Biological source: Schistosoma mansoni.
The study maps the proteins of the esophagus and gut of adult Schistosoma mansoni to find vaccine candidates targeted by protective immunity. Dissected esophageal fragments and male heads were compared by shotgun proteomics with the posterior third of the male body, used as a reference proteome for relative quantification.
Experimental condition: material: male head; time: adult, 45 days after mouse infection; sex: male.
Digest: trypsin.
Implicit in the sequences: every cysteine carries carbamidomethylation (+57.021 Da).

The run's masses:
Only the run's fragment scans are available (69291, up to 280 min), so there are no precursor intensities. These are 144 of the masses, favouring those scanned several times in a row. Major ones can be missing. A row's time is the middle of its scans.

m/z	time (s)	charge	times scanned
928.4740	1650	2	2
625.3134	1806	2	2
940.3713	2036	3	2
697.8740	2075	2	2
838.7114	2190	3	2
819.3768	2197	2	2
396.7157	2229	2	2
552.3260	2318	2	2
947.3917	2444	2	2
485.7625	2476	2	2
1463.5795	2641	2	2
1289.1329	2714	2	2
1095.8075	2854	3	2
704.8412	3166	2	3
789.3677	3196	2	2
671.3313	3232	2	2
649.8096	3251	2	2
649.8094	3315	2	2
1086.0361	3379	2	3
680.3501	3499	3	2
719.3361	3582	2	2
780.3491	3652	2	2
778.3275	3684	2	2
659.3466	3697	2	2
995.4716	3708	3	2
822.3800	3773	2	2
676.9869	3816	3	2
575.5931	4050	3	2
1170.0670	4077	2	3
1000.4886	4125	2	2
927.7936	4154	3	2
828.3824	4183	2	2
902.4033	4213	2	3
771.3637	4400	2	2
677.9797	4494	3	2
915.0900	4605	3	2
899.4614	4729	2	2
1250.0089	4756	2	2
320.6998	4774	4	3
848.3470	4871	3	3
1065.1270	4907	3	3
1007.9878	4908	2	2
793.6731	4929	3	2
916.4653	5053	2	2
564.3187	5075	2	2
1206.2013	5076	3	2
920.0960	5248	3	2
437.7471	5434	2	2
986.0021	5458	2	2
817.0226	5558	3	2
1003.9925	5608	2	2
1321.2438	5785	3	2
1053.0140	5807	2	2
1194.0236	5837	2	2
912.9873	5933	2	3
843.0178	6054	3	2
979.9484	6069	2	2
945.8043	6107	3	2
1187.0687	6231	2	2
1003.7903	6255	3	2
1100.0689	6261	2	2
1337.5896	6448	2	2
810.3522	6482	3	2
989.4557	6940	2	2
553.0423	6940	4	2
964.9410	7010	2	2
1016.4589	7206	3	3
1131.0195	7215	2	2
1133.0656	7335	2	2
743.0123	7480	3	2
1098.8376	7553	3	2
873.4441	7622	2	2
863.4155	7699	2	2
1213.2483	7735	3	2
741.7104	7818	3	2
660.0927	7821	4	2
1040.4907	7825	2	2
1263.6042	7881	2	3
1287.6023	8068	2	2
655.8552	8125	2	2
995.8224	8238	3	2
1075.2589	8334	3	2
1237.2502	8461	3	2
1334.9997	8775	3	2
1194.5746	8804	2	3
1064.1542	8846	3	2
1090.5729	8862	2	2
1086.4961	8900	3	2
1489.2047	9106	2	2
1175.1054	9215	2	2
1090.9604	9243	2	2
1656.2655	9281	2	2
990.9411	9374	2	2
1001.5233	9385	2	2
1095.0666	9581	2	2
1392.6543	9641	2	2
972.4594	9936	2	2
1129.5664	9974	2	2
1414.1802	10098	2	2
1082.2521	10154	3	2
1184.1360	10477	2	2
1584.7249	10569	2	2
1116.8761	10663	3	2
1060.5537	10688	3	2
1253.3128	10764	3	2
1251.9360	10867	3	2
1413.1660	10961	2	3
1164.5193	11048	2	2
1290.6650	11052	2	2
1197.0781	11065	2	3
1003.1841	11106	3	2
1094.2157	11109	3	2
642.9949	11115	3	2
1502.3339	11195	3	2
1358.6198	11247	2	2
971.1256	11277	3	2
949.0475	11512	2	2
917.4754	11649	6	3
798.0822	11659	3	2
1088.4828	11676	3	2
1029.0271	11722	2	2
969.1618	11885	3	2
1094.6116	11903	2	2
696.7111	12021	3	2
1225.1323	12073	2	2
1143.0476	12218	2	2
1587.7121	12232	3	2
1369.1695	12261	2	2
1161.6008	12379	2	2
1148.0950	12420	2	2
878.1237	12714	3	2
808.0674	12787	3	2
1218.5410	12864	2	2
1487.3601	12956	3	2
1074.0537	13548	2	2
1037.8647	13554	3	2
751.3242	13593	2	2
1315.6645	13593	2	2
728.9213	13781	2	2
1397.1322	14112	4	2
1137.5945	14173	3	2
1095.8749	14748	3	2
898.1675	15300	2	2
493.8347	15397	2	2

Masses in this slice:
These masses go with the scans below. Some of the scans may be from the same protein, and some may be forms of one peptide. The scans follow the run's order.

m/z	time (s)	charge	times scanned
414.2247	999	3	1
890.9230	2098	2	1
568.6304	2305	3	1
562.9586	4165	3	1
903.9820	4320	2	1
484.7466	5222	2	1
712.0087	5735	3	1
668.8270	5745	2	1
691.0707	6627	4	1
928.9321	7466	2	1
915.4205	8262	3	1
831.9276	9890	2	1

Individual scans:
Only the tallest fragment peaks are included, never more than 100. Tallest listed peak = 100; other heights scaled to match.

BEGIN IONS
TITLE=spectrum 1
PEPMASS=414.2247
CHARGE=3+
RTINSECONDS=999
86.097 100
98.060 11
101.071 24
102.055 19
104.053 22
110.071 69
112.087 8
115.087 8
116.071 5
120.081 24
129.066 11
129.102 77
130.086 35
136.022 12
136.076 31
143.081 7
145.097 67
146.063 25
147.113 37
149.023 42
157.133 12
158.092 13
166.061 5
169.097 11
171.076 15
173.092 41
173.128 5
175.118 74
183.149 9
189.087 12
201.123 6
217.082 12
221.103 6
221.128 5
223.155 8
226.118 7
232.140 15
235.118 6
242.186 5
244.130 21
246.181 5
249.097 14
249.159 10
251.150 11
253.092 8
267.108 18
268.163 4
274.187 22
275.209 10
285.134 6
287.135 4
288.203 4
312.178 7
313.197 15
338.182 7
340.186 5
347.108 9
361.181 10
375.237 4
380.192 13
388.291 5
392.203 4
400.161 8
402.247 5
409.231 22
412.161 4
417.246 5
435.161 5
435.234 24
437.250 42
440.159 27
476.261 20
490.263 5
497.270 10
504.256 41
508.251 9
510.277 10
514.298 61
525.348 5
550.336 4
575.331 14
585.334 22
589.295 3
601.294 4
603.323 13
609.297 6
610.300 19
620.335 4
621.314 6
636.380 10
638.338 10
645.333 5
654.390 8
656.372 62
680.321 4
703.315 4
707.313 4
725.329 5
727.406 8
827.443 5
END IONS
Top hit: RSPYVQTPHR (confidence 99%)
Protein: Tubulin gamma chain (A0A3Q0KEB3)
Fragment assignments: 175.118 (y1), 110.071 (immonium H), 504.256 (b4), 136.076 (immonium Y), 101.071 (immonium Q), 409.231 (y3), 476.261 (a4), 313.197 (a3), 575.331 (a5), 603.323 (b5), 158.092 (y1-17), 510.277 (y4), 638.338 (y5), 112.087 (immonium R-17), 312.178 (y2), 621.314 (y5-17), 490.263 (y8-18^2), 392.203 (y3-17)
Apparently also in the isolation window: TAAAPIER, charge 2, m/z 414.73; its peaks: 173.092 (b2), 244.130 (b3), 417.246 (y3), 514.298 (y4), 585.334 (y5), 656.372 (y6), 727.406 (y7)

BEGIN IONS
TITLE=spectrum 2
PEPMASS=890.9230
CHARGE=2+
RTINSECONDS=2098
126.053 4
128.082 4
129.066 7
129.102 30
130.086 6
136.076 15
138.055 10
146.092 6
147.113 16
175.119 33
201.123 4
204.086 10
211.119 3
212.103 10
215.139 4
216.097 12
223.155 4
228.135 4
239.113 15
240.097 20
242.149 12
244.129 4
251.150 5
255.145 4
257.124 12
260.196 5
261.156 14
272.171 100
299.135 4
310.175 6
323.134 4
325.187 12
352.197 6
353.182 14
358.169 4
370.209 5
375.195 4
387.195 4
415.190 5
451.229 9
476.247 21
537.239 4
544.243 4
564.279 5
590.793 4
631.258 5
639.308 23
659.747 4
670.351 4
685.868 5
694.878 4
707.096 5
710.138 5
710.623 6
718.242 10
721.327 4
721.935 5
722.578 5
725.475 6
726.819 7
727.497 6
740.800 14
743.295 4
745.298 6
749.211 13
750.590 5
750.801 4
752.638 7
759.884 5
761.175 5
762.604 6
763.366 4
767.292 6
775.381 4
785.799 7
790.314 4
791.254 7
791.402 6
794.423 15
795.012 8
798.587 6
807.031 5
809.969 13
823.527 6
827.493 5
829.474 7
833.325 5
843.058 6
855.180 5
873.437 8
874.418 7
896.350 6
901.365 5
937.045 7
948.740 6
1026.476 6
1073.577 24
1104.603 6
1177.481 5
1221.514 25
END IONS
Top hit: QQIQTESNNVYTNNK (confidence 99%)
Protein: PID domain-containing protein (A0A3Q0KLQ8)
Fragment assignments: 129.102 (y1-18), 639.308 (y5), 476.247 (y4), 240.097 (b2-17), 147.113 (y1), 239.113 (b2-18), 136.076 (immonium Y), 261.156 (y2), 353.182 (b3-17), 257.124 (b2), 352.197 (b3-18), 130.086 (y1-17), 370.209 (b3), 375.195 (y3), 244.129 (y2-17), 358.169 (y3-17)

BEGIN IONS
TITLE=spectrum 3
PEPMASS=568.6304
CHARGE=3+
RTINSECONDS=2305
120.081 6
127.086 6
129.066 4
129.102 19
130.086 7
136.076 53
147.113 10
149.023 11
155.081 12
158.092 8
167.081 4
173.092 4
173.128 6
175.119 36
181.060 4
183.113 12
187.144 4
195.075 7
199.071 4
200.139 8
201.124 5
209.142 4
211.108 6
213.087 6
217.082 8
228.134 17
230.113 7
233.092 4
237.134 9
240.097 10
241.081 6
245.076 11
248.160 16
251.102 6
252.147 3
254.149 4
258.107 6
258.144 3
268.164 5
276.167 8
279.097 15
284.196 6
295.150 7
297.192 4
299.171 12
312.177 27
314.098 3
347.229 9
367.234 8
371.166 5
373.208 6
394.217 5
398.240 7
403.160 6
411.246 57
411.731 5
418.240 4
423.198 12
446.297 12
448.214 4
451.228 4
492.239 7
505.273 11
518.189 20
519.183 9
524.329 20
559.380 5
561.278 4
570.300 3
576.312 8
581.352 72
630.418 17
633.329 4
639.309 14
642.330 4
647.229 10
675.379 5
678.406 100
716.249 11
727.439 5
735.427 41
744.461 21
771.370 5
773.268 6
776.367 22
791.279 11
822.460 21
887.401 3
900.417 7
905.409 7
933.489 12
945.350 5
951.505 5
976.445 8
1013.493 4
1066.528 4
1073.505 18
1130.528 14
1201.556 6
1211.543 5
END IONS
Top hit: QVVHNLIEEHSAATR (confidence 90%)
Protein: Tubulin gamma chain (A0A3Q0KEB3)
Fragment assignments: 175.119 (y1), 228.134 (b2), 505.273 (y5), 276.167 (y2), 200.139 (a2), 158.092 (y1-17), 900.417 (y8), 211.108 (b2-17), 771.370 (y7), 642.330 (y6), 418.240 (y4), 1013.493 (y9), 561.278 (b5-17)

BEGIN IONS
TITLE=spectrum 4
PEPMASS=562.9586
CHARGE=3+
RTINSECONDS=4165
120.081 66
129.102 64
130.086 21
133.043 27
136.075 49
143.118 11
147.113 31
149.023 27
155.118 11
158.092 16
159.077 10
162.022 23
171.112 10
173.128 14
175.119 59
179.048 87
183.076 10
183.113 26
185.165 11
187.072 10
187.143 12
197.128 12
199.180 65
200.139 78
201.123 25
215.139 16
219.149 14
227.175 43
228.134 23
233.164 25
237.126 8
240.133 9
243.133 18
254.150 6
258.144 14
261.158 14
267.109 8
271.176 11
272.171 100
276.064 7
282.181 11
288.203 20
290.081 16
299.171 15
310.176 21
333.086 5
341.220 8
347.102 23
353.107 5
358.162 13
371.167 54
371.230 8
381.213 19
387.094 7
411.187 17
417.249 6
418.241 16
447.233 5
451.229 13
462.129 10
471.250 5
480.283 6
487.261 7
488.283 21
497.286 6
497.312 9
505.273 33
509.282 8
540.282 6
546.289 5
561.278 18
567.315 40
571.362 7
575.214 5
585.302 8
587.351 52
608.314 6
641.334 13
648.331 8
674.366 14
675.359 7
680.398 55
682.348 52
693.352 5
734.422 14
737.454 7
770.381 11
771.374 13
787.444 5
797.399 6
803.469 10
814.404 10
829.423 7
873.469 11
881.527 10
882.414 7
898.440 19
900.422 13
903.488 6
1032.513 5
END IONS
Relative to scan 3, the neutral mass is about 17.02 Da lighter. Recurring here: that scan's y1, y4, y5, y7 and y8.
Top hit: [-17.0265]-QVVHNLIEEHSAATR (confidence 90%)
Protein: Tubulin gamma chain (A0A3Q0KEB3)
Fragment assignments: 175.119 (y1), 505.273 (y5), 183.113 (a2), 310.176 (b3), 561.278 (b5), 418.241 (y4), 158.092 (y1-17), 674.366 (b6), 900.422 (y8), 771.374 (y7), 282.181 (a3), 882.414 (y8-18), 487.261 (y5-18), 787.444 (b7), 447.233 (b4)

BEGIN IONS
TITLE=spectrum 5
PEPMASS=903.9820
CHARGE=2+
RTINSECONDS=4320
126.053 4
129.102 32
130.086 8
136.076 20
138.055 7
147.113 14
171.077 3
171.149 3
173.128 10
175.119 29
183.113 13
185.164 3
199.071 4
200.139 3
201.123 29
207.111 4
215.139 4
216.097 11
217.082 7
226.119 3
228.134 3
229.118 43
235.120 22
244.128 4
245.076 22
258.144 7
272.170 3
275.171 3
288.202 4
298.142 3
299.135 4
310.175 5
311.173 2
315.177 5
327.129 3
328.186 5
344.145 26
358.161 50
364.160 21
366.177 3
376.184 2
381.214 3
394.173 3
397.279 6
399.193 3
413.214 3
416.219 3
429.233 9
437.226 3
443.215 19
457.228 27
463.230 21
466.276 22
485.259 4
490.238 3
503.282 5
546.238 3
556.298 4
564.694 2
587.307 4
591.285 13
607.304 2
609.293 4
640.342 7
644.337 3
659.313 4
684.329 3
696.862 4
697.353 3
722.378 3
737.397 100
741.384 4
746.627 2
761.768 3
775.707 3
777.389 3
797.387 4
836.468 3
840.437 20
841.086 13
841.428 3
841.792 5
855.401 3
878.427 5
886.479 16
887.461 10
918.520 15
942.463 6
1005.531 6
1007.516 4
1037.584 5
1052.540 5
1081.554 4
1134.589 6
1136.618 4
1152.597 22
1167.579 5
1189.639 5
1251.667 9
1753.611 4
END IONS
Top hit: IDEVVVTNTVPHEVQK (confidence 99%)
Protein: Putative ribose-phosphate pyrophosphokinase 1,2 (G4VHZ6)
Fragment assignments: 737.397 (y6), 358.161 (b3), 229.118 (b2), 129.102 (y1-18), 201.123 (a2), 457.228 (b4), 344.145 (internal DEV), 1152.597 (y10), 463.230 (internal VPHE), 364.160 (internal PHE), 443.215 (internal DEVV), 147.113 (y1), 591.285 (internal PHEVQ), 1251.667 (y11), 429.233 (a4), 130.086 (y1-17), 258.144 (y2-17), 640.342 (y5), 1134.589 (y10-18), 503.282 (y4), 310.175 (internal EVV-18), 328.186 (internal EVV), 556.298 (b5), 275.171 (y2), 366.177 (internal HEV), 836.468 (y7), 644.337 (b12-17^2)

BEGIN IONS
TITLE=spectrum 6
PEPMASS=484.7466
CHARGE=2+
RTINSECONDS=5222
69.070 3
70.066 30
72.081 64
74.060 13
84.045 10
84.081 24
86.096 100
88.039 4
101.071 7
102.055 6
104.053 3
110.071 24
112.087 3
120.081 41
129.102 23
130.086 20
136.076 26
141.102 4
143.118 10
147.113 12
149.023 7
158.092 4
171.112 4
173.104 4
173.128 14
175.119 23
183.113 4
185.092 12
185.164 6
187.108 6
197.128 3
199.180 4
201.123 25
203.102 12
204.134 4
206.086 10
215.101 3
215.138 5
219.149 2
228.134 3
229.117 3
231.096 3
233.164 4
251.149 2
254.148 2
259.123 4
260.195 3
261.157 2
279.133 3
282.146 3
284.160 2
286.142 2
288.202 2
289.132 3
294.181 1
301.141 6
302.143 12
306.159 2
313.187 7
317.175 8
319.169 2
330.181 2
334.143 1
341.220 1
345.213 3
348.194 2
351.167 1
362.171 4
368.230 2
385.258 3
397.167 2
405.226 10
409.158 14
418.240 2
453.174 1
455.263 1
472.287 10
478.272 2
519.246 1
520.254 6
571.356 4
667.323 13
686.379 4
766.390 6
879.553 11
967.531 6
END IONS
Top hit: TTVFDVMR (confidence 99%)
Protein: Tubulin gamma chain (A0A3Q0KEB3)
Fragment assignments: 72.081 (immonium V), 120.081 (immonium F), 175.119 (y1), 667.323 (y5), 74.060 (a1), 203.102 (b2), 185.092 (b2-18), 405.226 (y3), 766.390 (y6), 520.254 (y4), 158.092 (y1-17), 362.171 (internal VFD), 88.039 (immonium D), 112.087 (immonium R-17), 289.132 (y2-17), 104.053 (immonium M), 306.159 (y2), 330.181 (internal TVF-18), 348.194 (internal TVF), 284.160 (b3-18)

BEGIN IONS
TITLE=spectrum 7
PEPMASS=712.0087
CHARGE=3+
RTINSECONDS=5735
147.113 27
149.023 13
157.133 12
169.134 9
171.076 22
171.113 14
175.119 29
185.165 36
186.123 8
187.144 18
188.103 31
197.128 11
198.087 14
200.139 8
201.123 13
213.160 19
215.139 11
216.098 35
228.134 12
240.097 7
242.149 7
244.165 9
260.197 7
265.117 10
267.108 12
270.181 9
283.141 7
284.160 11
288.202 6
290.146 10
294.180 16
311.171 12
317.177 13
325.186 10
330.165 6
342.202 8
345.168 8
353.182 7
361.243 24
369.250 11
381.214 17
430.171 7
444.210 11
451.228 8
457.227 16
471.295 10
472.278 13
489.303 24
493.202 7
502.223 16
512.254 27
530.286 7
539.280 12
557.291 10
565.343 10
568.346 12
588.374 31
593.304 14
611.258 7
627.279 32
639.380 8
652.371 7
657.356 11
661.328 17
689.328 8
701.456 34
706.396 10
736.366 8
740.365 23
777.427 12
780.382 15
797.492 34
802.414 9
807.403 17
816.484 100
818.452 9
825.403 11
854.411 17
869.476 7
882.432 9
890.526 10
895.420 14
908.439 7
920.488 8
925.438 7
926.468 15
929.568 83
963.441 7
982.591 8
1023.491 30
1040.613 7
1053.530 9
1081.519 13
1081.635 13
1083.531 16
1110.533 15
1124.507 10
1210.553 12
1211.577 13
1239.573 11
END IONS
Top hit: SSGSTPTVQDPFQLNTGNQR (confidence 35%); something else (confidence 65%)
Protein: PHD-type domain-containing protein (A0A3Q0KLR0), if the peptide is right
Fragment assignments: 175.119 (y1), 457.227 (y8-17^2), 539.280 (y9^2), 802.414 (y7), 345.168 (y6^2), 689.328 (y6), 908.439 (y16^2)

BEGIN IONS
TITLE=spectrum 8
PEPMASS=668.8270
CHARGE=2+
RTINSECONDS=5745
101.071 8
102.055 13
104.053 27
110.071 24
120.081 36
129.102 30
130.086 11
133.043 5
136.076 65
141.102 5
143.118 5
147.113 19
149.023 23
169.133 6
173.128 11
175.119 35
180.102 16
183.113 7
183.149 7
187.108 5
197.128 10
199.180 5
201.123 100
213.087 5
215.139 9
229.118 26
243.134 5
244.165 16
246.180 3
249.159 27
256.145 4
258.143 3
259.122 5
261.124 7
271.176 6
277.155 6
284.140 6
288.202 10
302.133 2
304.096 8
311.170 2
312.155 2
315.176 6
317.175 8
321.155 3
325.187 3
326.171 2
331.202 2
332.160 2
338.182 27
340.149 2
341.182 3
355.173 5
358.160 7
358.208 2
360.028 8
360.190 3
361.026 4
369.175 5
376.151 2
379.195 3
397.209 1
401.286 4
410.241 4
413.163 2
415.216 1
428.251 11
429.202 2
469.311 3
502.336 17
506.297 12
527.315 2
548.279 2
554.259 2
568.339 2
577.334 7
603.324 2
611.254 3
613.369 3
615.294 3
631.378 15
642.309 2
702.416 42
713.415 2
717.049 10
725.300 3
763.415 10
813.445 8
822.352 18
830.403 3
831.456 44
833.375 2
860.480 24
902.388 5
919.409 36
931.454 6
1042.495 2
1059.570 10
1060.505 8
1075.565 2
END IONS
Top hit: YIETYITDYR (confidence 98%)
Protein: Putative ribose-phosphate pyrophosphokinase 1,2 (G4VHZ6)
Fragment assignments: 136.076 (immonium Y), 175.119 (y1), 249.159 (a2), 338.182 (y2), 102.055 (immonium E), 1060.505 (y8), 931.454 (y7), 277.155 (b2), 830.403 (y6), 321.155 (y2-17), 554.259 (y4), 1042.495 (y8-18)
Apparently also in the isolation window: DGMLPPNFCER, charge 2, m/z 668.29; its peaks: 304.096 (b3), 725.300 (y5), 822.352 (y6), 919.409 (y7)

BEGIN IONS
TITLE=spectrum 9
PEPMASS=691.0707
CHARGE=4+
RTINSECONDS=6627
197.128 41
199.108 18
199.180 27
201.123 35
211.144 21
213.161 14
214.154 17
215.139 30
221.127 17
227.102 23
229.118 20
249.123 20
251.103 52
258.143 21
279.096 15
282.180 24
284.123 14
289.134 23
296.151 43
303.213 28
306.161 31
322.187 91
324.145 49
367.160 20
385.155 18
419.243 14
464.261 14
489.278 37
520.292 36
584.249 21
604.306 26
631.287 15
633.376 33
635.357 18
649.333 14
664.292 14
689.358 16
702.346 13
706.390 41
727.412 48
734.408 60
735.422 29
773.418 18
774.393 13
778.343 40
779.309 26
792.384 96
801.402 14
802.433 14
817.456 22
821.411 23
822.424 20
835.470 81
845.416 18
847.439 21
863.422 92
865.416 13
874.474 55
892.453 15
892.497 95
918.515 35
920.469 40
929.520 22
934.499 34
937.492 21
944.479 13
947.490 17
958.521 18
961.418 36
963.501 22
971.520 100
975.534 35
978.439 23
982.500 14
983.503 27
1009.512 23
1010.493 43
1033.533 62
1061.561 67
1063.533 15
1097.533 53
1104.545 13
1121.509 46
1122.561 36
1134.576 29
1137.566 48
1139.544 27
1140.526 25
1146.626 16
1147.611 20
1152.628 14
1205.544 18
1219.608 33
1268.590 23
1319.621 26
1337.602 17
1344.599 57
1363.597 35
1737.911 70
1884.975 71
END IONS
Top hit: QLCAEHGISPEGTLEEFATSDADRK (confidence 90%)
Protein: Tubulin gamma chain (A0A3Q0KEB3)
Fragment assignments: 792.384 (y7), 863.422 (y8), 1010.493 (y9), 489.278 (y4), 1363.597 (b13-17), 303.213 (y2), 1139.544 (y10), 604.306 (y5), 779.309 (b7-17), 978.439 (b9-18), 1268.590 (y11), 258.143 (internal GIS), 584.249 (b5-18), 385.155 (b3-17), 845.416 (y8-18), 214.154 (a2), 631.287 (b12-18^2), 284.123 (internal PEG)

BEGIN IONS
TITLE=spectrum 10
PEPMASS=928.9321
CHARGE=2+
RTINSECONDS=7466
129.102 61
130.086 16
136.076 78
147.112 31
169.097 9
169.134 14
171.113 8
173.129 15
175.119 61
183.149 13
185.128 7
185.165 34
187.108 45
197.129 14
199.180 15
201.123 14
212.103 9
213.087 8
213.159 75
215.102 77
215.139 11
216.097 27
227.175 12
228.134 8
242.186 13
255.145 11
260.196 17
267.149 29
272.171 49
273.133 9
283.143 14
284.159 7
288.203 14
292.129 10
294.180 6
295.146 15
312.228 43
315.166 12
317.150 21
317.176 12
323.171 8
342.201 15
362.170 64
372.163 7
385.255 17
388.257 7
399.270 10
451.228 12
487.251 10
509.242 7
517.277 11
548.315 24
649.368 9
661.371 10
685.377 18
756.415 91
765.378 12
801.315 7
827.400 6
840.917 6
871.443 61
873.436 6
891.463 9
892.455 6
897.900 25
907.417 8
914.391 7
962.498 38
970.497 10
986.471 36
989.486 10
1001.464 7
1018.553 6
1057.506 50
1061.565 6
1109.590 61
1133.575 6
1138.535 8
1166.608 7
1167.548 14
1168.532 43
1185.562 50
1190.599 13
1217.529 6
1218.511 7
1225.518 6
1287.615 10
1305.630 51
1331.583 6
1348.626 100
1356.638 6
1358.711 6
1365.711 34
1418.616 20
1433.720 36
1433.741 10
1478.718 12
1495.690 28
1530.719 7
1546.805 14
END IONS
Top hit: DVFFYQADDAHYIPR (confidence 99%)
Protein: Tubulin gamma chain (A0A3Q0KEB3)
Fragment assignments: 1348.626 (y11), 756.415 (y6), 136.076 (immonium Y), 215.102 (b2), 362.170 (b3), 871.443 (y7), 175.119 (y1), 1057.506 (y9), 1185.562 (y10), 272.171 (y2), 187.108 (a2), 1168.532 (y10-17), 986.471 (y8), 267.149 (internal FF-28), 1495.690 (y12), 548.315 (y4), 685.377 (y5), 385.255 (y3), 295.146 (internal FF), 1167.548 (y10-18), 255.145 (y2-17), 292.129 (internal YQ), 509.242 (b4)
Apparently also in the isolation window: IVVIKDEVATELCGALK, charge 2, m/z 929.52; its peaks: 147.112 (y1), 213.159 (b2), 260.196 (y2), 312.228 (b3), 388.257 (y4), 661.371 (y6), 891.463 (y8), 962.498 (y9), 1061.565 (y10), 1305.630 (y12), 1433.720 (y13), 1546.805 (y14)

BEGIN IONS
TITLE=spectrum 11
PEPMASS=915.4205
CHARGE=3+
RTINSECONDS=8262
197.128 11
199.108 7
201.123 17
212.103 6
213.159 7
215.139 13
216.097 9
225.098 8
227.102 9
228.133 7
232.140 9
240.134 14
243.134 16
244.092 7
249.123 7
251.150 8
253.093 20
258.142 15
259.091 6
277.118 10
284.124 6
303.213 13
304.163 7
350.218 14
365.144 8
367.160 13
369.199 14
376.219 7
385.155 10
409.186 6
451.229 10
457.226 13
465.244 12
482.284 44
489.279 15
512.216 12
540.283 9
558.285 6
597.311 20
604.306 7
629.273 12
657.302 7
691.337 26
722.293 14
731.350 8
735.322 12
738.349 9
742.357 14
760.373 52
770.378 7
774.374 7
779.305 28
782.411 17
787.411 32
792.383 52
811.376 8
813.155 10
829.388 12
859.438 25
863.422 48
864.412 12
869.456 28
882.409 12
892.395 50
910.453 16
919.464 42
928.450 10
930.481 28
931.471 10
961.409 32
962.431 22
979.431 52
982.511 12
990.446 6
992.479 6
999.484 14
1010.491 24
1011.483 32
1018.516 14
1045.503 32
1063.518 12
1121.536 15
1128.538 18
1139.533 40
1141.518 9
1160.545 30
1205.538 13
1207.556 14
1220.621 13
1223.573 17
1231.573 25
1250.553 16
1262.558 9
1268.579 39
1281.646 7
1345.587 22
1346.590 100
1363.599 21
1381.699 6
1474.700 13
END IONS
Compared with scan 9, this peptide measures about 17.01 Da lighter. The peaks in common include scan 9's y2, y4, y5, y7, y8, y9, y10 and y11.
Top hit: [-17.0265]-QLCAEHGISPEGTLEEFATSDADRK (confidence 99%)
Protein: Tubulin gamma chain (A0A3Q0KEB3)
Fragment assignments: 979.431 (b9), 792.383 (y7), 892.395 (b8), 863.422 (y8), 1139.533 (y10), 1268.579 (y11), 961.409 (b9-18), 779.305 (b7), 691.337 (y6), 1010.491 (y9), 1345.587 (b13-18), 1363.599 (b13), 1250.553 (y11-18), 1121.536 (y10-18), 489.279 (y4), 722.293 (b6), 1205.538 (b11), 303.213 (y2), 197.128 (a2), 385.155 (b3), 1262.558 (b12), 774.374 (y7-18), 770.378 (y14^2), 604.306 (y5), 284.124 (internal PEG), 992.479 (y9-18)

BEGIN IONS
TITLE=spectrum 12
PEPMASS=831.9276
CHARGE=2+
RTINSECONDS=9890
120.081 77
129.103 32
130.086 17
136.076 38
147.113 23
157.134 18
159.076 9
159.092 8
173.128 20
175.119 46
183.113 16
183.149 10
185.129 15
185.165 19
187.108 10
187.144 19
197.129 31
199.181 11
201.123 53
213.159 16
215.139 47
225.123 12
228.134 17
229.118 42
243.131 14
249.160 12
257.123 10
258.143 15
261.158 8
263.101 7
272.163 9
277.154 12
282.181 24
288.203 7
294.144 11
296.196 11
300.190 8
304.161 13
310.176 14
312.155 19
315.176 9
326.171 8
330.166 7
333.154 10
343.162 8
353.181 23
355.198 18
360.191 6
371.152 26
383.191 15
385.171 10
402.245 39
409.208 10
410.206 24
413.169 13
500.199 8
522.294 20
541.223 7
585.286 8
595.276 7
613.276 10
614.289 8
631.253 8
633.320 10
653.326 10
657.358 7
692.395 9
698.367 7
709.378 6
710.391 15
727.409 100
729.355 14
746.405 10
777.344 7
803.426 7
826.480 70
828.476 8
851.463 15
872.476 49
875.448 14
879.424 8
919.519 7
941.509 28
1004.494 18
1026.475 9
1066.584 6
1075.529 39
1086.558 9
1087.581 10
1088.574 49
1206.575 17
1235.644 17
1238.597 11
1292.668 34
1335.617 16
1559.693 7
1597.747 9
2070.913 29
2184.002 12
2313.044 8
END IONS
Top hit: EIQGFFDVPIDNLR (confidence 99%)
Protein: Putative ribose-phosphate pyrophosphokinase 1,2 (G4VHZ6)
Fragment assignments: 727.409 (y6), 120.081 (immonium F), 826.480 (y7), 1088.574 (y9), 215.139 (a2), 175.119 (y1), 402.245 (y3), 1292.668 (y11), 941.509 (y8), 410.206 (b4-18), 353.181 (b3-18), 312.155 (internal DVP), 1235.644 (y10), 710.391 (y6-17), 243.131 (b2), 225.123 (b2-18), 333.154 (internal QGF), 343.162 (internal IDN), 326.171 (internal PID), 288.203 (y2)

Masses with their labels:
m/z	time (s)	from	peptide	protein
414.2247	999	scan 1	RSPYVQTPHR	Tubulin gamma chain (A0A3Q0KEB3)
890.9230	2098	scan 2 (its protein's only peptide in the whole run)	QQIQTESNNVYTNNK	PID domain-containing protein (A0A3Q0KLQ8) (rests on one peptide)
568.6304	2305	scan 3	QVVHNLIEEHSAATR	Tubulin gamma chain (A0A3Q0KEB3)
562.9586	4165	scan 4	[-17.0265]-QVVHNLIEEHSAATR	Tubulin gamma chain (A0A3Q0KEB3)
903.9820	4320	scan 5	IDEVVVTNTVPHEVQK	Putative ribose-phosphate pyrophosphokinase 1,2 (G4VHZ6)
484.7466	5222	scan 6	TTVFDVMR	Tubulin gamma chain (A0A3Q0KEB3)
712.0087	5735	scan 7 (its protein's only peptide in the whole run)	SSGSTPTVQDPFQLNTGNQR (only a guess)	PHD-type domain-containing protein (A0A3Q0KLR0), if the peptide is right (rests on one peptide)
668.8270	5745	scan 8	YIETYITDYR	Putative ribose-phosphate pyrophosphokinase 1,2 (G4VHZ6)
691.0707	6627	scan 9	QLCAEHGISPEGTLEEFATSDADRK	Tubulin gamma chain (A0A3Q0KEB3)
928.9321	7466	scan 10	DVFFYQADDAHYIPR	Tubulin gamma chain (A0A3Q0KEB3)
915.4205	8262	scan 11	[-17.0265]-QLCAEHGISPEGTLEEFATSDADRK	Tubulin gamma chain (A0A3Q0KEB3)
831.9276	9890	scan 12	EIQGFFDVPIDNLR	Putative ribose-phosphate pyrophosphokinase 1,2 (G4VHZ6)

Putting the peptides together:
- Scans 1, 3, 4, 6, 9, 10 and 11: 5 peptides of Tubulin gamma chain (A0A3Q0KEB3). These scans cover residues 6-45, 270-277, 345-354 and 410-424 of its 453 residues.
- Scans 5, 8 and 12: 3 peptides of Putative ribose-phosphate pyrophosphokinase 1,2 (G4VHZ6). These scans cover residues 158-171, 179-188 and 325-340 of its 379 residues.